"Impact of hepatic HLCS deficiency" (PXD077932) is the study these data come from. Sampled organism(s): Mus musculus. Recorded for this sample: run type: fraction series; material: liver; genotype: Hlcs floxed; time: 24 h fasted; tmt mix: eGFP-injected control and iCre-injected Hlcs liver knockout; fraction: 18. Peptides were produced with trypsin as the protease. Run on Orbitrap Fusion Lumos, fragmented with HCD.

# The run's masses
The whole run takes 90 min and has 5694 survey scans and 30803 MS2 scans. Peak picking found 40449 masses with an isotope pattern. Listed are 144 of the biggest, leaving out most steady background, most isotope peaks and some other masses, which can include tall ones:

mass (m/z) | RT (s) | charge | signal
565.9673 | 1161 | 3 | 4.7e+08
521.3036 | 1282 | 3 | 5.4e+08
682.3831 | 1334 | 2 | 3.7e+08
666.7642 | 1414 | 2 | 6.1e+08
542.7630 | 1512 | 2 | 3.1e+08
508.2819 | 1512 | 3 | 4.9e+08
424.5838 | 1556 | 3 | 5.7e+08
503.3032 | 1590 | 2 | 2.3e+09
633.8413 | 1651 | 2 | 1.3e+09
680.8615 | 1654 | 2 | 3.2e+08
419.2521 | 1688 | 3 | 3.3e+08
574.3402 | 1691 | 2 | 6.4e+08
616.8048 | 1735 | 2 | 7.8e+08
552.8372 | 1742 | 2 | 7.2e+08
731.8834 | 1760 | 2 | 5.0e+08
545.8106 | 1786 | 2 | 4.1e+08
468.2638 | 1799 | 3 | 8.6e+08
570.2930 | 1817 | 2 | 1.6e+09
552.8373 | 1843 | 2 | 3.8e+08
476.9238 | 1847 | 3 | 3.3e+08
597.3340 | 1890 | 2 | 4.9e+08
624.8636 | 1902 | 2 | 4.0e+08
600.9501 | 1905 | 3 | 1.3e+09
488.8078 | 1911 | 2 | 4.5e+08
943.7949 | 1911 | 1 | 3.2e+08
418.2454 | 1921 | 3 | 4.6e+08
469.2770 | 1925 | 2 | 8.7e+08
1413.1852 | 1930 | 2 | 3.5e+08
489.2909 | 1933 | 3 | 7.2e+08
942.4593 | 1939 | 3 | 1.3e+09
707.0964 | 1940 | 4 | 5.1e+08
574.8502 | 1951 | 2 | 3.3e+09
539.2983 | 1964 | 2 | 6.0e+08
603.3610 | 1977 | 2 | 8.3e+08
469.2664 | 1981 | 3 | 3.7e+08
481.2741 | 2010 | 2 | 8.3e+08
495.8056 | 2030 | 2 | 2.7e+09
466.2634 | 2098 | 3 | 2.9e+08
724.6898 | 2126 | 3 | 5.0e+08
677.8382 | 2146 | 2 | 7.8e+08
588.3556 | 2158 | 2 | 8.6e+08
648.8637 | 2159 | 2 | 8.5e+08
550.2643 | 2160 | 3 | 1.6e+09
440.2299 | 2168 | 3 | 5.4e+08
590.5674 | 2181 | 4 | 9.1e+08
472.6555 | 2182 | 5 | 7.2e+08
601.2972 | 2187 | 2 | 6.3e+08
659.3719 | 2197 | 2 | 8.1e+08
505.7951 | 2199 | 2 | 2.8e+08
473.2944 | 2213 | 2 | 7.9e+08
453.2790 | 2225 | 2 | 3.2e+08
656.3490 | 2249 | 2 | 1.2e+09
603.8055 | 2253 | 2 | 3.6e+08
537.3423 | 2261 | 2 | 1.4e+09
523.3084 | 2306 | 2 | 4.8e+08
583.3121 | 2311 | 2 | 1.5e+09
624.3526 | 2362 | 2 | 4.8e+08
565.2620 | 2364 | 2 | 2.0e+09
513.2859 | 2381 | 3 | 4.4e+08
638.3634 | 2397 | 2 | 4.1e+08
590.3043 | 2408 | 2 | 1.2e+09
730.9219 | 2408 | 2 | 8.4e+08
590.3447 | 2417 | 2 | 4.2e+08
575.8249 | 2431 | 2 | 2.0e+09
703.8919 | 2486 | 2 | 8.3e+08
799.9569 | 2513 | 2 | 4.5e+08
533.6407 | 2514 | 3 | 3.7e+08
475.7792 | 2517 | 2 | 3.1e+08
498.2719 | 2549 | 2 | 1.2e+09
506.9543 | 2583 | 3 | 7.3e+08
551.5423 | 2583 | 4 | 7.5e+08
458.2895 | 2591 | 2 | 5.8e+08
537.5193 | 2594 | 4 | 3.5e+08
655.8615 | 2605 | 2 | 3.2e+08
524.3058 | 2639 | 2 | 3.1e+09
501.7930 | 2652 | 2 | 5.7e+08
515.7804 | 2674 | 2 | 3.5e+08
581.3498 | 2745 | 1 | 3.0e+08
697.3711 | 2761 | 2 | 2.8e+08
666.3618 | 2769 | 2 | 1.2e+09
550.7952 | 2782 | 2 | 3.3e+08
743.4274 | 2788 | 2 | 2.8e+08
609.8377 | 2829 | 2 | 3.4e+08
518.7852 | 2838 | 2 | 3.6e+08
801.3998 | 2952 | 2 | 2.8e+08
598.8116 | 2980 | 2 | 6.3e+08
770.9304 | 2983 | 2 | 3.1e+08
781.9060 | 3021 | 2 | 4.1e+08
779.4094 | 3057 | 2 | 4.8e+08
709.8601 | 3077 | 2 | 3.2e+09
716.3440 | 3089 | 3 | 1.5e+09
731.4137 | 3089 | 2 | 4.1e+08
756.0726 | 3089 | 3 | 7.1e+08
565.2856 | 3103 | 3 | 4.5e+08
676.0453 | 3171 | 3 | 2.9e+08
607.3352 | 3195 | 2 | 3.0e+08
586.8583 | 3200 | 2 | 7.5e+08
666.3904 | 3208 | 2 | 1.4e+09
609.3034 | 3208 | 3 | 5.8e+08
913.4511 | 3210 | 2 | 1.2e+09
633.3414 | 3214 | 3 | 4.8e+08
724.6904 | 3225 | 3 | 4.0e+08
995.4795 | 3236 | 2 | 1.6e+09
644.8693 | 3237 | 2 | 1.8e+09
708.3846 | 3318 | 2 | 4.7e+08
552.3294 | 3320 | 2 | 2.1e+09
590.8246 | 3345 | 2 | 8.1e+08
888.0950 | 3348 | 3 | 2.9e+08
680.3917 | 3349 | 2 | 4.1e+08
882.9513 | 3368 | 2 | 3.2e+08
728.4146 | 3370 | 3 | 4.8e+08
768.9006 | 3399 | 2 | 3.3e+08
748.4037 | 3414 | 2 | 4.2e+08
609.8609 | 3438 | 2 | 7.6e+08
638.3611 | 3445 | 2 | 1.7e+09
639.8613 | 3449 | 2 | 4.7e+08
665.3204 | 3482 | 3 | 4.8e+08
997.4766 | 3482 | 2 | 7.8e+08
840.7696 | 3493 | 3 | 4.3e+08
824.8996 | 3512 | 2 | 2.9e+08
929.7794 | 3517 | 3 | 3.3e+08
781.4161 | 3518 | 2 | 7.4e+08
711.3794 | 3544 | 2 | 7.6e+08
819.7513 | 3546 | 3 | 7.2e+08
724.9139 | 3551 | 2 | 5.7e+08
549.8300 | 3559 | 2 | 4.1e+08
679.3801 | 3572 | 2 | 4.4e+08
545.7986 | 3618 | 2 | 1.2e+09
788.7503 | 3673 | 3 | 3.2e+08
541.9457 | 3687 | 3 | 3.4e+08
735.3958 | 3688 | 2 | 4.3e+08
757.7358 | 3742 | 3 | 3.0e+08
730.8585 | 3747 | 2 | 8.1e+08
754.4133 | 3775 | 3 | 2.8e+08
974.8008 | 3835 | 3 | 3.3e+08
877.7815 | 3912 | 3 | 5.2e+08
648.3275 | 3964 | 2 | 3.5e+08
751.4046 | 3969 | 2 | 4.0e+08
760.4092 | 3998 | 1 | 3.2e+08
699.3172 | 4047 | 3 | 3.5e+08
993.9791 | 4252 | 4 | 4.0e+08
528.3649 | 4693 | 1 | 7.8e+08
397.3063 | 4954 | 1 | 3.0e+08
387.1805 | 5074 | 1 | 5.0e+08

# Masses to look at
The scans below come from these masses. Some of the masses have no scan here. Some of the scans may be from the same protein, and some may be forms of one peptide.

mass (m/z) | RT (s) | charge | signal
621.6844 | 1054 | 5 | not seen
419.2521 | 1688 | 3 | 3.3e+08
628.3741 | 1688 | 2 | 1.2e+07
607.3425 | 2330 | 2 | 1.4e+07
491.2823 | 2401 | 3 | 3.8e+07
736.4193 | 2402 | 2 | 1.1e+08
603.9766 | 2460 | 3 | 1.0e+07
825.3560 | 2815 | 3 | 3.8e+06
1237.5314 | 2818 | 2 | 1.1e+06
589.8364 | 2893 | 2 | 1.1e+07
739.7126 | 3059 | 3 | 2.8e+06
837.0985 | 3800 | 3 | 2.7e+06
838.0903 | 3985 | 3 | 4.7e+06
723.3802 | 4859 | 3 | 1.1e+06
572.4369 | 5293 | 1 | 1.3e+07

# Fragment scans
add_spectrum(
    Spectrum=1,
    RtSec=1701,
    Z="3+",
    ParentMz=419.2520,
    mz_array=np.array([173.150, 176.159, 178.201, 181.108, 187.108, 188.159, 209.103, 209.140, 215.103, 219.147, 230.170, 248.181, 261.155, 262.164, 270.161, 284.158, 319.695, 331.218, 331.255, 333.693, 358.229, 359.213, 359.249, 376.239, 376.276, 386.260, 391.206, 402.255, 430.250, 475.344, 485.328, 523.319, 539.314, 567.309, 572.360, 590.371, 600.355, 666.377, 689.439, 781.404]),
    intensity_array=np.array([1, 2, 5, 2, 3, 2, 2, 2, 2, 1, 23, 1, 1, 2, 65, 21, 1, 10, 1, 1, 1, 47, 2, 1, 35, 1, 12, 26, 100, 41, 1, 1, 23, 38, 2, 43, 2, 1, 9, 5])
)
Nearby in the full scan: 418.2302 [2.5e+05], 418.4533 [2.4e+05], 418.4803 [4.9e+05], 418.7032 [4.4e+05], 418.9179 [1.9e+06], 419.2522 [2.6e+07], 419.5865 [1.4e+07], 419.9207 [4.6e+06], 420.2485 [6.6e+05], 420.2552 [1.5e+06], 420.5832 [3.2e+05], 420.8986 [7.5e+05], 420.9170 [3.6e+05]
Leading candidate: [+229.1629]-EAHVDVK[+229.1629] (high, 99%)
Labelled peaks: internal-AH-CO = 181.108; internal-VD-CO = 187.108; internal-AH = 209.103; internal-VD = 215.103; intact tag = 230.170; b3++ = 284.158; a1 = 331.218; b4++ = 333.693; b1 = 359.213; y1-NH3 = 359.249; y1 = 376.276; b5++ = 391.206; a2 = 402.255; b2 = 430.250; y2 = 475.344; a3 = 539.314; b3 = 567.309; y3-H2O = 572.360; y3 = 590.371; b4 = 666.377; y4 = 689.439; b5 = 781.404

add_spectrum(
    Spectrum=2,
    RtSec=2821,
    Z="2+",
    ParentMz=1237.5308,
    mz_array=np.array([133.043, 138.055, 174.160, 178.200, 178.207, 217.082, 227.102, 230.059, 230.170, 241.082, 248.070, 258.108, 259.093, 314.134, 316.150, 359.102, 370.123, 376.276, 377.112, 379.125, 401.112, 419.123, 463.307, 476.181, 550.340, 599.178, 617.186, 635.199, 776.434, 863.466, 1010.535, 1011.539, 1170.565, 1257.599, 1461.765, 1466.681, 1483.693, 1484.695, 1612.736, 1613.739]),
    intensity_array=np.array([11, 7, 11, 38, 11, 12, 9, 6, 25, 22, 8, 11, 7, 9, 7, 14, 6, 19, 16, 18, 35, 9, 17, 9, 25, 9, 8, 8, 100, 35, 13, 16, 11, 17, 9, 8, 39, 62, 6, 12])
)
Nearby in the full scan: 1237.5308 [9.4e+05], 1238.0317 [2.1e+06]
Leading candidate: EEC[+57.0215]SEVQEPESC[+57.0215]FSPESSK[+229.1629] (high, 99%)
Labelled peaks: imm(C(cam)) = 133.043; internal-SE = 217.082; internal-EP = 227.102; internal-C[+57.0215]S-H2O = 230.059; intact tag = 230.170; b2-H2O = 241.082; internal-C[+57.0215]S = 248.070; internal-QE = 258.108; b2 = 259.093; internal-PES = 314.134; internal-SEV = 316.150; internal-EC[+57.0215]S-H2O = 359.102; y1 = 376.276; internal-EC[+57.0215]S = 377.112; b3-H2O = 401.112; b3 = 419.123; y2 = 463.307; internal-C[+57.0215]SEV = 476.181; y3 = 550.340; b5-H2O = 617.186; b5 = 635.199; y5 = 776.434; y6 = 863.466; y7 = 1010.535; y7 isotope = 1011.539; y8 = 1170.565; y9 = 1257.599; y11 = 1483.693; y11 isotope = 1484.695; y12 = 1612.736

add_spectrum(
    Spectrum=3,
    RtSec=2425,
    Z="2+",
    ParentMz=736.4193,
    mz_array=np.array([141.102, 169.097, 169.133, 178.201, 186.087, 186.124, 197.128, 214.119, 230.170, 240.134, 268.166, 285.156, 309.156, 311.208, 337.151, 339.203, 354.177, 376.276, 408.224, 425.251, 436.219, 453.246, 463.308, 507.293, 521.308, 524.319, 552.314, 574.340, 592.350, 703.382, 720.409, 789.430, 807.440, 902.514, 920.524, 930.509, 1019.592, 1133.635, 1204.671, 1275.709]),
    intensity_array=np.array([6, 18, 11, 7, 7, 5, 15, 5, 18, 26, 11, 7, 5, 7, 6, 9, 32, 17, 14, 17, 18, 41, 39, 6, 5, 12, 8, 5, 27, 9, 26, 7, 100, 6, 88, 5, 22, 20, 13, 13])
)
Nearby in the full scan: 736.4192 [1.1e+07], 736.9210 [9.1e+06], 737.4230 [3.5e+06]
Leading candidate: VPAANVLSQESK[+229.1629] (high, 99%)
Labelled peaks: internal-PA-CO = 141.102; internal-PA = 169.097; a2 = 169.133; internal-AN = 186.087; internal-NV-CO = 186.124; b2 = 197.128; internal-NV = 214.119; intact tag = 230.170; internal-PAA = 240.134; b3 = 268.166; internal-ANV = 285.156; a4 = 311.208; b4 = 339.203; internal-PAAN = 354.177; y1 = 376.276; a5 = 425.251; b5-NH3 = 436.219; b5 = 453.246; y2 = 463.308; a6 = 524.319; b6 = 552.314; y3-H2O = 574.340; y3 = 592.350; y4-NH3 = 703.382; y4 = 720.409; y5-H2O = 789.430; y5 = 807.440; y6-H2O = 902.514; y6 = 920.524; y7 = 1019.592; y8 = 1133.635; y9 = 1204.671; y10 = 1275.709

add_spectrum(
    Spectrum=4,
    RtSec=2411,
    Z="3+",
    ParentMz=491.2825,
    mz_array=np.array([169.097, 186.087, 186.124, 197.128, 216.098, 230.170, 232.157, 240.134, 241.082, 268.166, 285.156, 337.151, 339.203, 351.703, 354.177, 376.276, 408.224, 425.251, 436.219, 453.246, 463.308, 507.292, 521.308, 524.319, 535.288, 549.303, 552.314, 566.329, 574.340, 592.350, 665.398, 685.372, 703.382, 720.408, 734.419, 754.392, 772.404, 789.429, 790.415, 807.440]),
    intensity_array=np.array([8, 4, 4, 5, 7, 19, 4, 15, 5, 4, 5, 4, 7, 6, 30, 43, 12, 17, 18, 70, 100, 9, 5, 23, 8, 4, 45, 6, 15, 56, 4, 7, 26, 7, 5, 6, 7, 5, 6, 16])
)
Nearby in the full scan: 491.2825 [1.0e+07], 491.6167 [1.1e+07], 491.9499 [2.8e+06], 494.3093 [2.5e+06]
Same neutral mass as scan 3, at another charge and at about the same time. Shared peaks include scan 3's b4, b5, b6, y1, y2, y3, y4 and y5.
Leading candidate: VPAANVLSQESK[+229.1629] (high, 99%)
Labelled peaks: internal-PA = 169.097; internal-AN = 186.087; b2 = 197.128; internal-SQ = 216.098; intact tag = 230.170; y2++ = 232.157; internal-PAA = 240.134; b3 = 268.166; internal-ANV = 285.156; b4 = 339.203; y4-H2O++ = 351.703; internal-PAAN = 354.177; y1 = 376.276; a5 = 425.251; b5-NH3 = 436.219; b5 = 453.246; y2 = 463.308; a6 = 524.319; b6-NH3 = 535.288; b6 = 552.314; internal-PAANVL = 566.329; y3-H2O = 574.340; y3 = 592.350; b7 = 665.398; y4-NH3 = 703.382; y4 = 720.408; b8-H2O = 734.419; y5-H2O = 789.429; y5-NH3 = 790.415; y5 = 807.440

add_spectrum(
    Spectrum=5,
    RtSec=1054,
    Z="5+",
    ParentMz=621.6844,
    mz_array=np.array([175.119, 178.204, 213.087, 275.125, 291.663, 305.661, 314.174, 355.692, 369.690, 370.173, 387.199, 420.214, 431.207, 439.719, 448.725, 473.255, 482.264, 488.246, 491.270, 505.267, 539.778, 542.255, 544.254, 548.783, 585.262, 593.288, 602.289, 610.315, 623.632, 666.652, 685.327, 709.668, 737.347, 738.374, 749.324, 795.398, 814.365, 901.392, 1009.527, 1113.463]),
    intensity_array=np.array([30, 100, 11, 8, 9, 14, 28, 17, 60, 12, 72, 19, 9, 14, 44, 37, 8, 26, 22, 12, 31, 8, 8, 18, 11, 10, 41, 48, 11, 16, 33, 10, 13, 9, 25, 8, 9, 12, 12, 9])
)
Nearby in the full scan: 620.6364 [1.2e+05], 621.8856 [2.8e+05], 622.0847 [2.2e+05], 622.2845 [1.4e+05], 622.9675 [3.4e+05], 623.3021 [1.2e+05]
Leading candidate: [+229.1629]-ENHQTGISPASEHHGGQETEM[+15.9949]NTPDR (high, 99%)
Labelled peaks: y1 = 175.119; internal-PD = 213.087; internal-HH = 275.125; b3++ = 305.661; b4++ = 369.690; y3-NH3 = 370.173; y3 = 387.199; b5++ = 420.214; b6-H2O++ = 439.719; b6++ = 448.725; b2 = 473.255; y4 = 488.246; b7++ = 505.267; b8-H2O++ = 539.778; b8++ = 548.783; y5-NH3 = 585.262; b3-NH3 = 593.288; y5 = 602.289; b3 = 610.315; b16+++ = 623.632; y6-CH4SO = 685.327; b4 = 738.374; y6 = 749.324; y7-CH4SO = 814.365; b7 = 1009.527

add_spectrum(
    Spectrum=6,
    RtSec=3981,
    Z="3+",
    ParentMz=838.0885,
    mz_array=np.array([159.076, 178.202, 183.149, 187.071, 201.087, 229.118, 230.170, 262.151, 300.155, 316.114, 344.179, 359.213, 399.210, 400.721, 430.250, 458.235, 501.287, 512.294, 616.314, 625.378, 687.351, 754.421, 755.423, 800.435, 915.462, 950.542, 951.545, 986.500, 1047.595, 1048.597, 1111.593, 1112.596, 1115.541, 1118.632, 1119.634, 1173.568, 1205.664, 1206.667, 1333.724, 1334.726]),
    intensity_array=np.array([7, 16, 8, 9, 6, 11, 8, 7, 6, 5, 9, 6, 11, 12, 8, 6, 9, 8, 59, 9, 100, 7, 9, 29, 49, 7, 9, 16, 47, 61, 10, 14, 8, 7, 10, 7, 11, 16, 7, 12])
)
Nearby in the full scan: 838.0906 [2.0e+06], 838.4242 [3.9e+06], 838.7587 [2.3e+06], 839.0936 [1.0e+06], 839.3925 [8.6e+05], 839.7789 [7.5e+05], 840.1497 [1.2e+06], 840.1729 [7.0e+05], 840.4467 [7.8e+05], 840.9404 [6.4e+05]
Leading candidate: [+229.1629]-EAADAIDAEGASAPLM[+15.9949]ELLHSR (high, 99%)
Labelled peaks: internal-AS = 159.076; internal-AD = 187.071; internal-AE = 201.087; internal-ID = 229.118; intact tag = 230.170; y2 = 262.151; internal-DAI = 300.155; internal-DAE = 316.114; b1 = 359.213; y3 = 399.210; b2 = 430.250; b3 = 501.287; y4 = 512.294; b4 = 616.314; y5 = 625.378; b5 = 687.351; y6 = 754.421; b6 = 800.435; b7 = 915.462; y8-CH4SO = 950.542; b8 = 986.500; y9-CH4SO = 1047.595; y9-CH4SO isotope = 1048.597; y9 = 1111.593; y9 isotope = 1112.596; b9 = 1115.541; y10-CH4SO = 1118.632; y11-CH4SO = 1205.664; y11-CH4SO isotope = 1206.667; y13-CH4SO = 1333.724

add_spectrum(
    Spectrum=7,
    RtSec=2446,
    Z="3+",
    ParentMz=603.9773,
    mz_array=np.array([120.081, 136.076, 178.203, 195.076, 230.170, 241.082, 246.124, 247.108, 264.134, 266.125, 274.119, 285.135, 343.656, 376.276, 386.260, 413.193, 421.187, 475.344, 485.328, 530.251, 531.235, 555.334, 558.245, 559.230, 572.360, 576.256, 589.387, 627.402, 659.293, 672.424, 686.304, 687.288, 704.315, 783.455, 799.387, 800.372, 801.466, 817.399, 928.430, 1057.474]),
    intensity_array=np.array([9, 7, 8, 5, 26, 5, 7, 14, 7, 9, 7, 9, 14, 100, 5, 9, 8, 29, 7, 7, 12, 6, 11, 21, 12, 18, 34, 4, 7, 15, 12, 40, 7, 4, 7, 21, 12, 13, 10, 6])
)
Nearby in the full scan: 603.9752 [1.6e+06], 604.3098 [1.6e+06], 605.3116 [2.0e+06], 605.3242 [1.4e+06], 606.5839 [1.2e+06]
Leading candidate: QYFHQLQEM[+15.9949]NVK[+229.1629] (high, 99%)
Labelled peaks: imm(F) = 120.081; imm(Y) = 136.076; intact tag = 230.170; a2 = 264.134; internal-HQ = 266.125; b2-H2O = 274.119; internal-FH = 285.135; b5-H2O++ = 343.656; y1 = 376.276; internal-FHQ = 413.193; b3-H2O = 421.187; y2 = 475.344; b4-H2O = 558.245; b4-NH3 = 559.230; y3-NH3 = 572.360; b4 = 576.256; y3 = 589.387; b10-H2O++ = 659.293; y4-CH4SO = 672.424; b5-H2O = 686.304; b5-NH3 = 687.288; b5 = 704.315; b6-H2O = 799.387; b6-NH3 = 800.372; y5-CH4SO = 801.466; b6 = 817.399; b7-NH3 = 928.430; b8-NH3 = 1057.474

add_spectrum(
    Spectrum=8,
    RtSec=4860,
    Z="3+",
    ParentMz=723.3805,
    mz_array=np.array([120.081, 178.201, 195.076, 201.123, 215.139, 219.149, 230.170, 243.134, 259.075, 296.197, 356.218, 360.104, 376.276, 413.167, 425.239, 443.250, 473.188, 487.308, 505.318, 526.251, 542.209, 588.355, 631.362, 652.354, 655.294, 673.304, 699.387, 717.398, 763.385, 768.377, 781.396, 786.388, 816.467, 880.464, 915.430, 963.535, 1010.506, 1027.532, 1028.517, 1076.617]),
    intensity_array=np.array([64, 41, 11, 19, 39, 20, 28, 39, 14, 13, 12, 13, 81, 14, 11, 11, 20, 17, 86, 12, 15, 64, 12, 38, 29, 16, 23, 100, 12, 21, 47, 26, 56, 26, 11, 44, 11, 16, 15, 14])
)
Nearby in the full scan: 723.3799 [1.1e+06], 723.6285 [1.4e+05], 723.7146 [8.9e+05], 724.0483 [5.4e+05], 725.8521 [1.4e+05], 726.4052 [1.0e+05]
Leading candidate: LEDDLSLLEIFVEM[+15.9949]EK[+229.1629] (high, 99%)
Labelled peaks: imm(F) = 120.081; internal-LS = 201.123; a2 = 215.139; intact tag = 230.170; b2 = 243.134; internal-LLE = 356.218; internal-EDD = 360.104; y1 = 376.276; internal-SLLE = 443.250; b4 = 473.188; y2-H2O = 487.308; y2 = 505.318; y3-CH4SO = 588.355; y3 = 652.354; b6-H2O = 655.294; b6 = 673.304; y4-CH4SO = 717.398; y4-H2O = 763.385; b7-H2O = 768.377; y4 = 781.396; b7 = 786.388; y5-CH4SO = 816.467; y5 = 880.464; y6-CH4SO = 963.535; b9-H2O = 1010.506; y6 = 1027.532; b9 = 1028.517; y7-CH4SO = 1076.617

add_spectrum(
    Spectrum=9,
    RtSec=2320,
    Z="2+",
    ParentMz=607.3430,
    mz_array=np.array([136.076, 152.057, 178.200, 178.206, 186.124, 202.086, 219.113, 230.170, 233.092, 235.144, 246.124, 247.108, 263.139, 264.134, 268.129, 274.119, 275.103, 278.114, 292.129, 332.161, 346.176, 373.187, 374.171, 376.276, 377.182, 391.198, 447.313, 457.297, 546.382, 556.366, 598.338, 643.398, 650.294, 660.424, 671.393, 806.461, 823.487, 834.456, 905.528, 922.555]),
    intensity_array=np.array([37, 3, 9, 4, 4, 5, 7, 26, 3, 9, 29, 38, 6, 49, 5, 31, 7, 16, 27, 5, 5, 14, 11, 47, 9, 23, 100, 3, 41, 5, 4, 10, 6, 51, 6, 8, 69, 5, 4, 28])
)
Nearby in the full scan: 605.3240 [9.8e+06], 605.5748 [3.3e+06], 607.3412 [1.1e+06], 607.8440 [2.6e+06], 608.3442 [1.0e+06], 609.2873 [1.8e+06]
Leading candidate: QYVYNVAK[+229.1629] (high, 99%)
Labelled peaks: imm(Y) = 136.076; intact tag = 230.170; internal-YV-CO = 235.144; internal-YV = 263.139; a2 = 264.134; b2-H2O = 274.119; b2-NH3 = 275.103; internal-YN = 278.114; b2 = 292.129; b3-H2O = 373.187; b3-NH3 = 374.171; y1 = 376.276; internal-VYN = 377.182; b3 = 391.198; y2 = 447.313; y3 = 546.382; p-H2O++ = 598.338; y4-NH3 = 643.398; b5-H2O = 650.294; y4 = 660.424; y5-NH3 = 806.461; y5 = 823.487; y6-NH3 = 905.528; y6 = 922.555

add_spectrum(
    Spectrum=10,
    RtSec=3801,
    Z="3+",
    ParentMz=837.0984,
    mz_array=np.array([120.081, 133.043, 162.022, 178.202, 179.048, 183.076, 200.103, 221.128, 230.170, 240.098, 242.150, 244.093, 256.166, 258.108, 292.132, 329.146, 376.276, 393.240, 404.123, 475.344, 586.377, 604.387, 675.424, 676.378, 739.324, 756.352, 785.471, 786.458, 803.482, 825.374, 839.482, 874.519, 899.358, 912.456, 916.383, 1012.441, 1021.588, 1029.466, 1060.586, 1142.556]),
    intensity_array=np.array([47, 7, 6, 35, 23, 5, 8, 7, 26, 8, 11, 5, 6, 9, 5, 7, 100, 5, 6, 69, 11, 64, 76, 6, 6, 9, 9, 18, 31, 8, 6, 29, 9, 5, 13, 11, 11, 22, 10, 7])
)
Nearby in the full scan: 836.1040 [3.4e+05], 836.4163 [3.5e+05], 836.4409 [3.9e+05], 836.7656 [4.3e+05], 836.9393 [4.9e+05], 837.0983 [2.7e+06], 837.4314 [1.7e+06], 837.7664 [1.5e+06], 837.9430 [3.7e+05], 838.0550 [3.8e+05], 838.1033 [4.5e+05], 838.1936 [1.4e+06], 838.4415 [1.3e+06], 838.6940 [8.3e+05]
Leading candidate: AALQENEC[+57.0215]LLASSTFAQAEVK[+229.1629] (high, 99%)
Labelled peaks: imm(F) = 120.081; imm(C(cam)) = 133.043; internal-AQ = 200.103; intact tag = 230.170; internal-QE-H2O = 240.098; internal-LQ = 242.150; internal-EN = 244.093; b3 = 256.166; internal-QE = 258.108; internal-QAE = 329.146; y1 = 376.276; y5-H2O++ = 393.240; internal-NEC[+57.0215] = 404.123; y2 = 475.344; y3-H2O = 586.377; y3 = 604.387; y4 = 675.424; b7-NH3 = 739.324; b7 = 756.352; y5-H2O = 785.471; y5-NH3 = 786.458; y5 = 803.482; y6 = 874.519; b8-NH3 = 899.358; b8 = 916.383; b9-NH3 = 1012.441; y7 = 1021.588; b9 = 1029.466; b10 = 1142.556

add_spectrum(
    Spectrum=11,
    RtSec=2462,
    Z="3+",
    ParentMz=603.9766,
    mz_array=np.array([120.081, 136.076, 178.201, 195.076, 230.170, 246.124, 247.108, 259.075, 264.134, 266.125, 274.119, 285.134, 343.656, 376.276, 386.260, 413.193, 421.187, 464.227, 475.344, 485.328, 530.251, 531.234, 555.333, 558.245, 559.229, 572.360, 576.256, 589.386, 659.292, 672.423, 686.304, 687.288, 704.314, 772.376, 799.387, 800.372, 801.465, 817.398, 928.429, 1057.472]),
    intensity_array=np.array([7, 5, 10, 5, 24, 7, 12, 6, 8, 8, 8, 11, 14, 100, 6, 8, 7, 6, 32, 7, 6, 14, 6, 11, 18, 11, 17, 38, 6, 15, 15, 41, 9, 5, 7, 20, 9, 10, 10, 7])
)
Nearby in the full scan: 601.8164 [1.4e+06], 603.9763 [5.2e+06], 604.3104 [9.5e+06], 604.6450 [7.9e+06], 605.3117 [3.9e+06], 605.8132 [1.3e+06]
Same precursor as scan 7 and at about the same time. Recurring here: scan 7's b4, b5, b6, y1, y2 and y3.
Leading candidate: QYFHQLQEM[+15.9949]NVK[+229.1629] (high, 99%)
Labelled peaks: imm(F) = 120.081; imm(Y) = 136.076; intact tag = 230.170; a2 = 264.134; internal-HQ = 266.125; b2-H2O = 274.119; internal-FH = 285.134; b5-H2O++ = 343.656; y1 = 376.276; internal-FHQ = 413.193; b3-H2O = 421.187; b7-H2O++ = 464.227; y2 = 475.344; b4-H2O = 558.245; b4-NH3 = 559.229; y3-NH3 = 572.360; b4 = 576.256; y3 = 589.386; b10-H2O++ = 659.292; y4-CH4SO = 672.423; b5-H2O = 686.304; b5-NH3 = 687.288; b5 = 704.314; b6-H2O = 799.387; b6-NH3 = 800.372; y5-CH4SO = 801.465; b6 = 817.398; b7-NH3 = 928.429; b8-NH3 = 1057.472

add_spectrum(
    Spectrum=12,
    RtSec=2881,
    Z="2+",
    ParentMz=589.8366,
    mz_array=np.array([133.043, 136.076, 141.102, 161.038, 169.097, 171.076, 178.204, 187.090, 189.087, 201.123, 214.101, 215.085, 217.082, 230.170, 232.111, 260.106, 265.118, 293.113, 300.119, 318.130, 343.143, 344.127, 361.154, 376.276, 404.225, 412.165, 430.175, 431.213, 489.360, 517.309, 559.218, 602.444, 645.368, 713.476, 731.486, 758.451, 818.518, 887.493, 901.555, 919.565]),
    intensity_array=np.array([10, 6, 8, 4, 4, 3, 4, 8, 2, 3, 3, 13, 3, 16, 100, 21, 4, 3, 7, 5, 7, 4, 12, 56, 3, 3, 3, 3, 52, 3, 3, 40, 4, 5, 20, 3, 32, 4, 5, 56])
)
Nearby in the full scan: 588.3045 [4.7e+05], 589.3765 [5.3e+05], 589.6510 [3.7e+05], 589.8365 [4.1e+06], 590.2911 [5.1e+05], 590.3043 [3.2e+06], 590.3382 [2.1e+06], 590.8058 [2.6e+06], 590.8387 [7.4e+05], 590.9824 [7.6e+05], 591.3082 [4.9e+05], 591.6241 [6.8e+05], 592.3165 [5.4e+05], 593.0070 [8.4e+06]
Leading candidate: NM[+15.9949]VSEILK[+229.1629] (high, 99%)
Labelled peaks: internal-SE-CO = 189.087; internal-SE = 217.082; intact tag = 230.170; b3-H2O = 343.143; b3-NH3 = 344.127; b3 = 361.154; y1 = 376.276; b4-H2O = 430.175; y2 = 489.360; b5-H2O = 559.218; y3 = 602.444; y4-H2O = 713.476; y4 = 731.486; y5 = 818.518

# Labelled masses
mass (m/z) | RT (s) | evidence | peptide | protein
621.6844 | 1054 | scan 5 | [+229.1629]-ENHQTGISPASEHHGGQETEM[+15.9949]NTPDR | Crybg3
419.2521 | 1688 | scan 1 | [+229.1629]-EAHVDVK[+229.1629] | Rps3a (or a close relative)
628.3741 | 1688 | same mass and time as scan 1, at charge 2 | [+229.1629]-EAHVDVK[+229.1629] | Rps3a (or a close relative)
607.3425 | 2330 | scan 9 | QYVYNVAK[+229.1629] | Ivd
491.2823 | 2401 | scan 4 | VPAANVLSQESK[+229.1629] | Ivd
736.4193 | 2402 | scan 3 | VPAANVLSQESK[+229.1629] | Ivd
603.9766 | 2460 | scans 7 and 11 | QYFHQLQEM[+15.9949]NVK[+229.1629] | Lrpprc
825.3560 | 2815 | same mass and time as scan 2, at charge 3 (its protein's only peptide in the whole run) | EEC[+57.0215]SEVQEPESC[+57.0215]FSPESSK[+229.1629] | Afm (rests on one peptide)
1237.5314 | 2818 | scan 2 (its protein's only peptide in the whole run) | EEC[+57.0215]SEVQEPESC[+57.0215]FSPESSK[+229.1629] | Afm (rests on one peptide)
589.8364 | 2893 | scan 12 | NM[+15.9949]VSEILK[+229.1629] | Crybg3
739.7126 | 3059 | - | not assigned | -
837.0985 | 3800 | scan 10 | AALQENEC[+57.0215]LLASSTFAQAEVK[+229.1629] | Lrpprc
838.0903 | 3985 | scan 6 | [+229.1629]-EAADAIDAEGASAPLM[+15.9949]ELLHSR | Jup
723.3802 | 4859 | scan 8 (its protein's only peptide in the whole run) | LEDDLSLLEIFVEM[+15.9949]EK[+229.1629] | Casp8 (rests on one peptide)
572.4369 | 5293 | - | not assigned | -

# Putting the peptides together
- Scans 3, 4 and 9: 2 peptides of Isovaleryl-CoA dehydrogenase, mitochondrial (Ivd, Q9JHI5). These scans cover residues 261-272 and 339-346 of its 424 residues.
- Scans 5 and 12: 2 peptides of Beta-gamma crystallin domain containing 3 (Crybg3, A0A338P6N4). These scans cover residues 512-519 and 891-916 of its 2952 residues.
- Scans 7, 10 and 11: 2 peptides of Leucine-rich PPR motif-containing protein, mitochondrial (Lrpprc, Q6PB66). These scans cover residues 492-512 and 605-616 of its 1392 residues.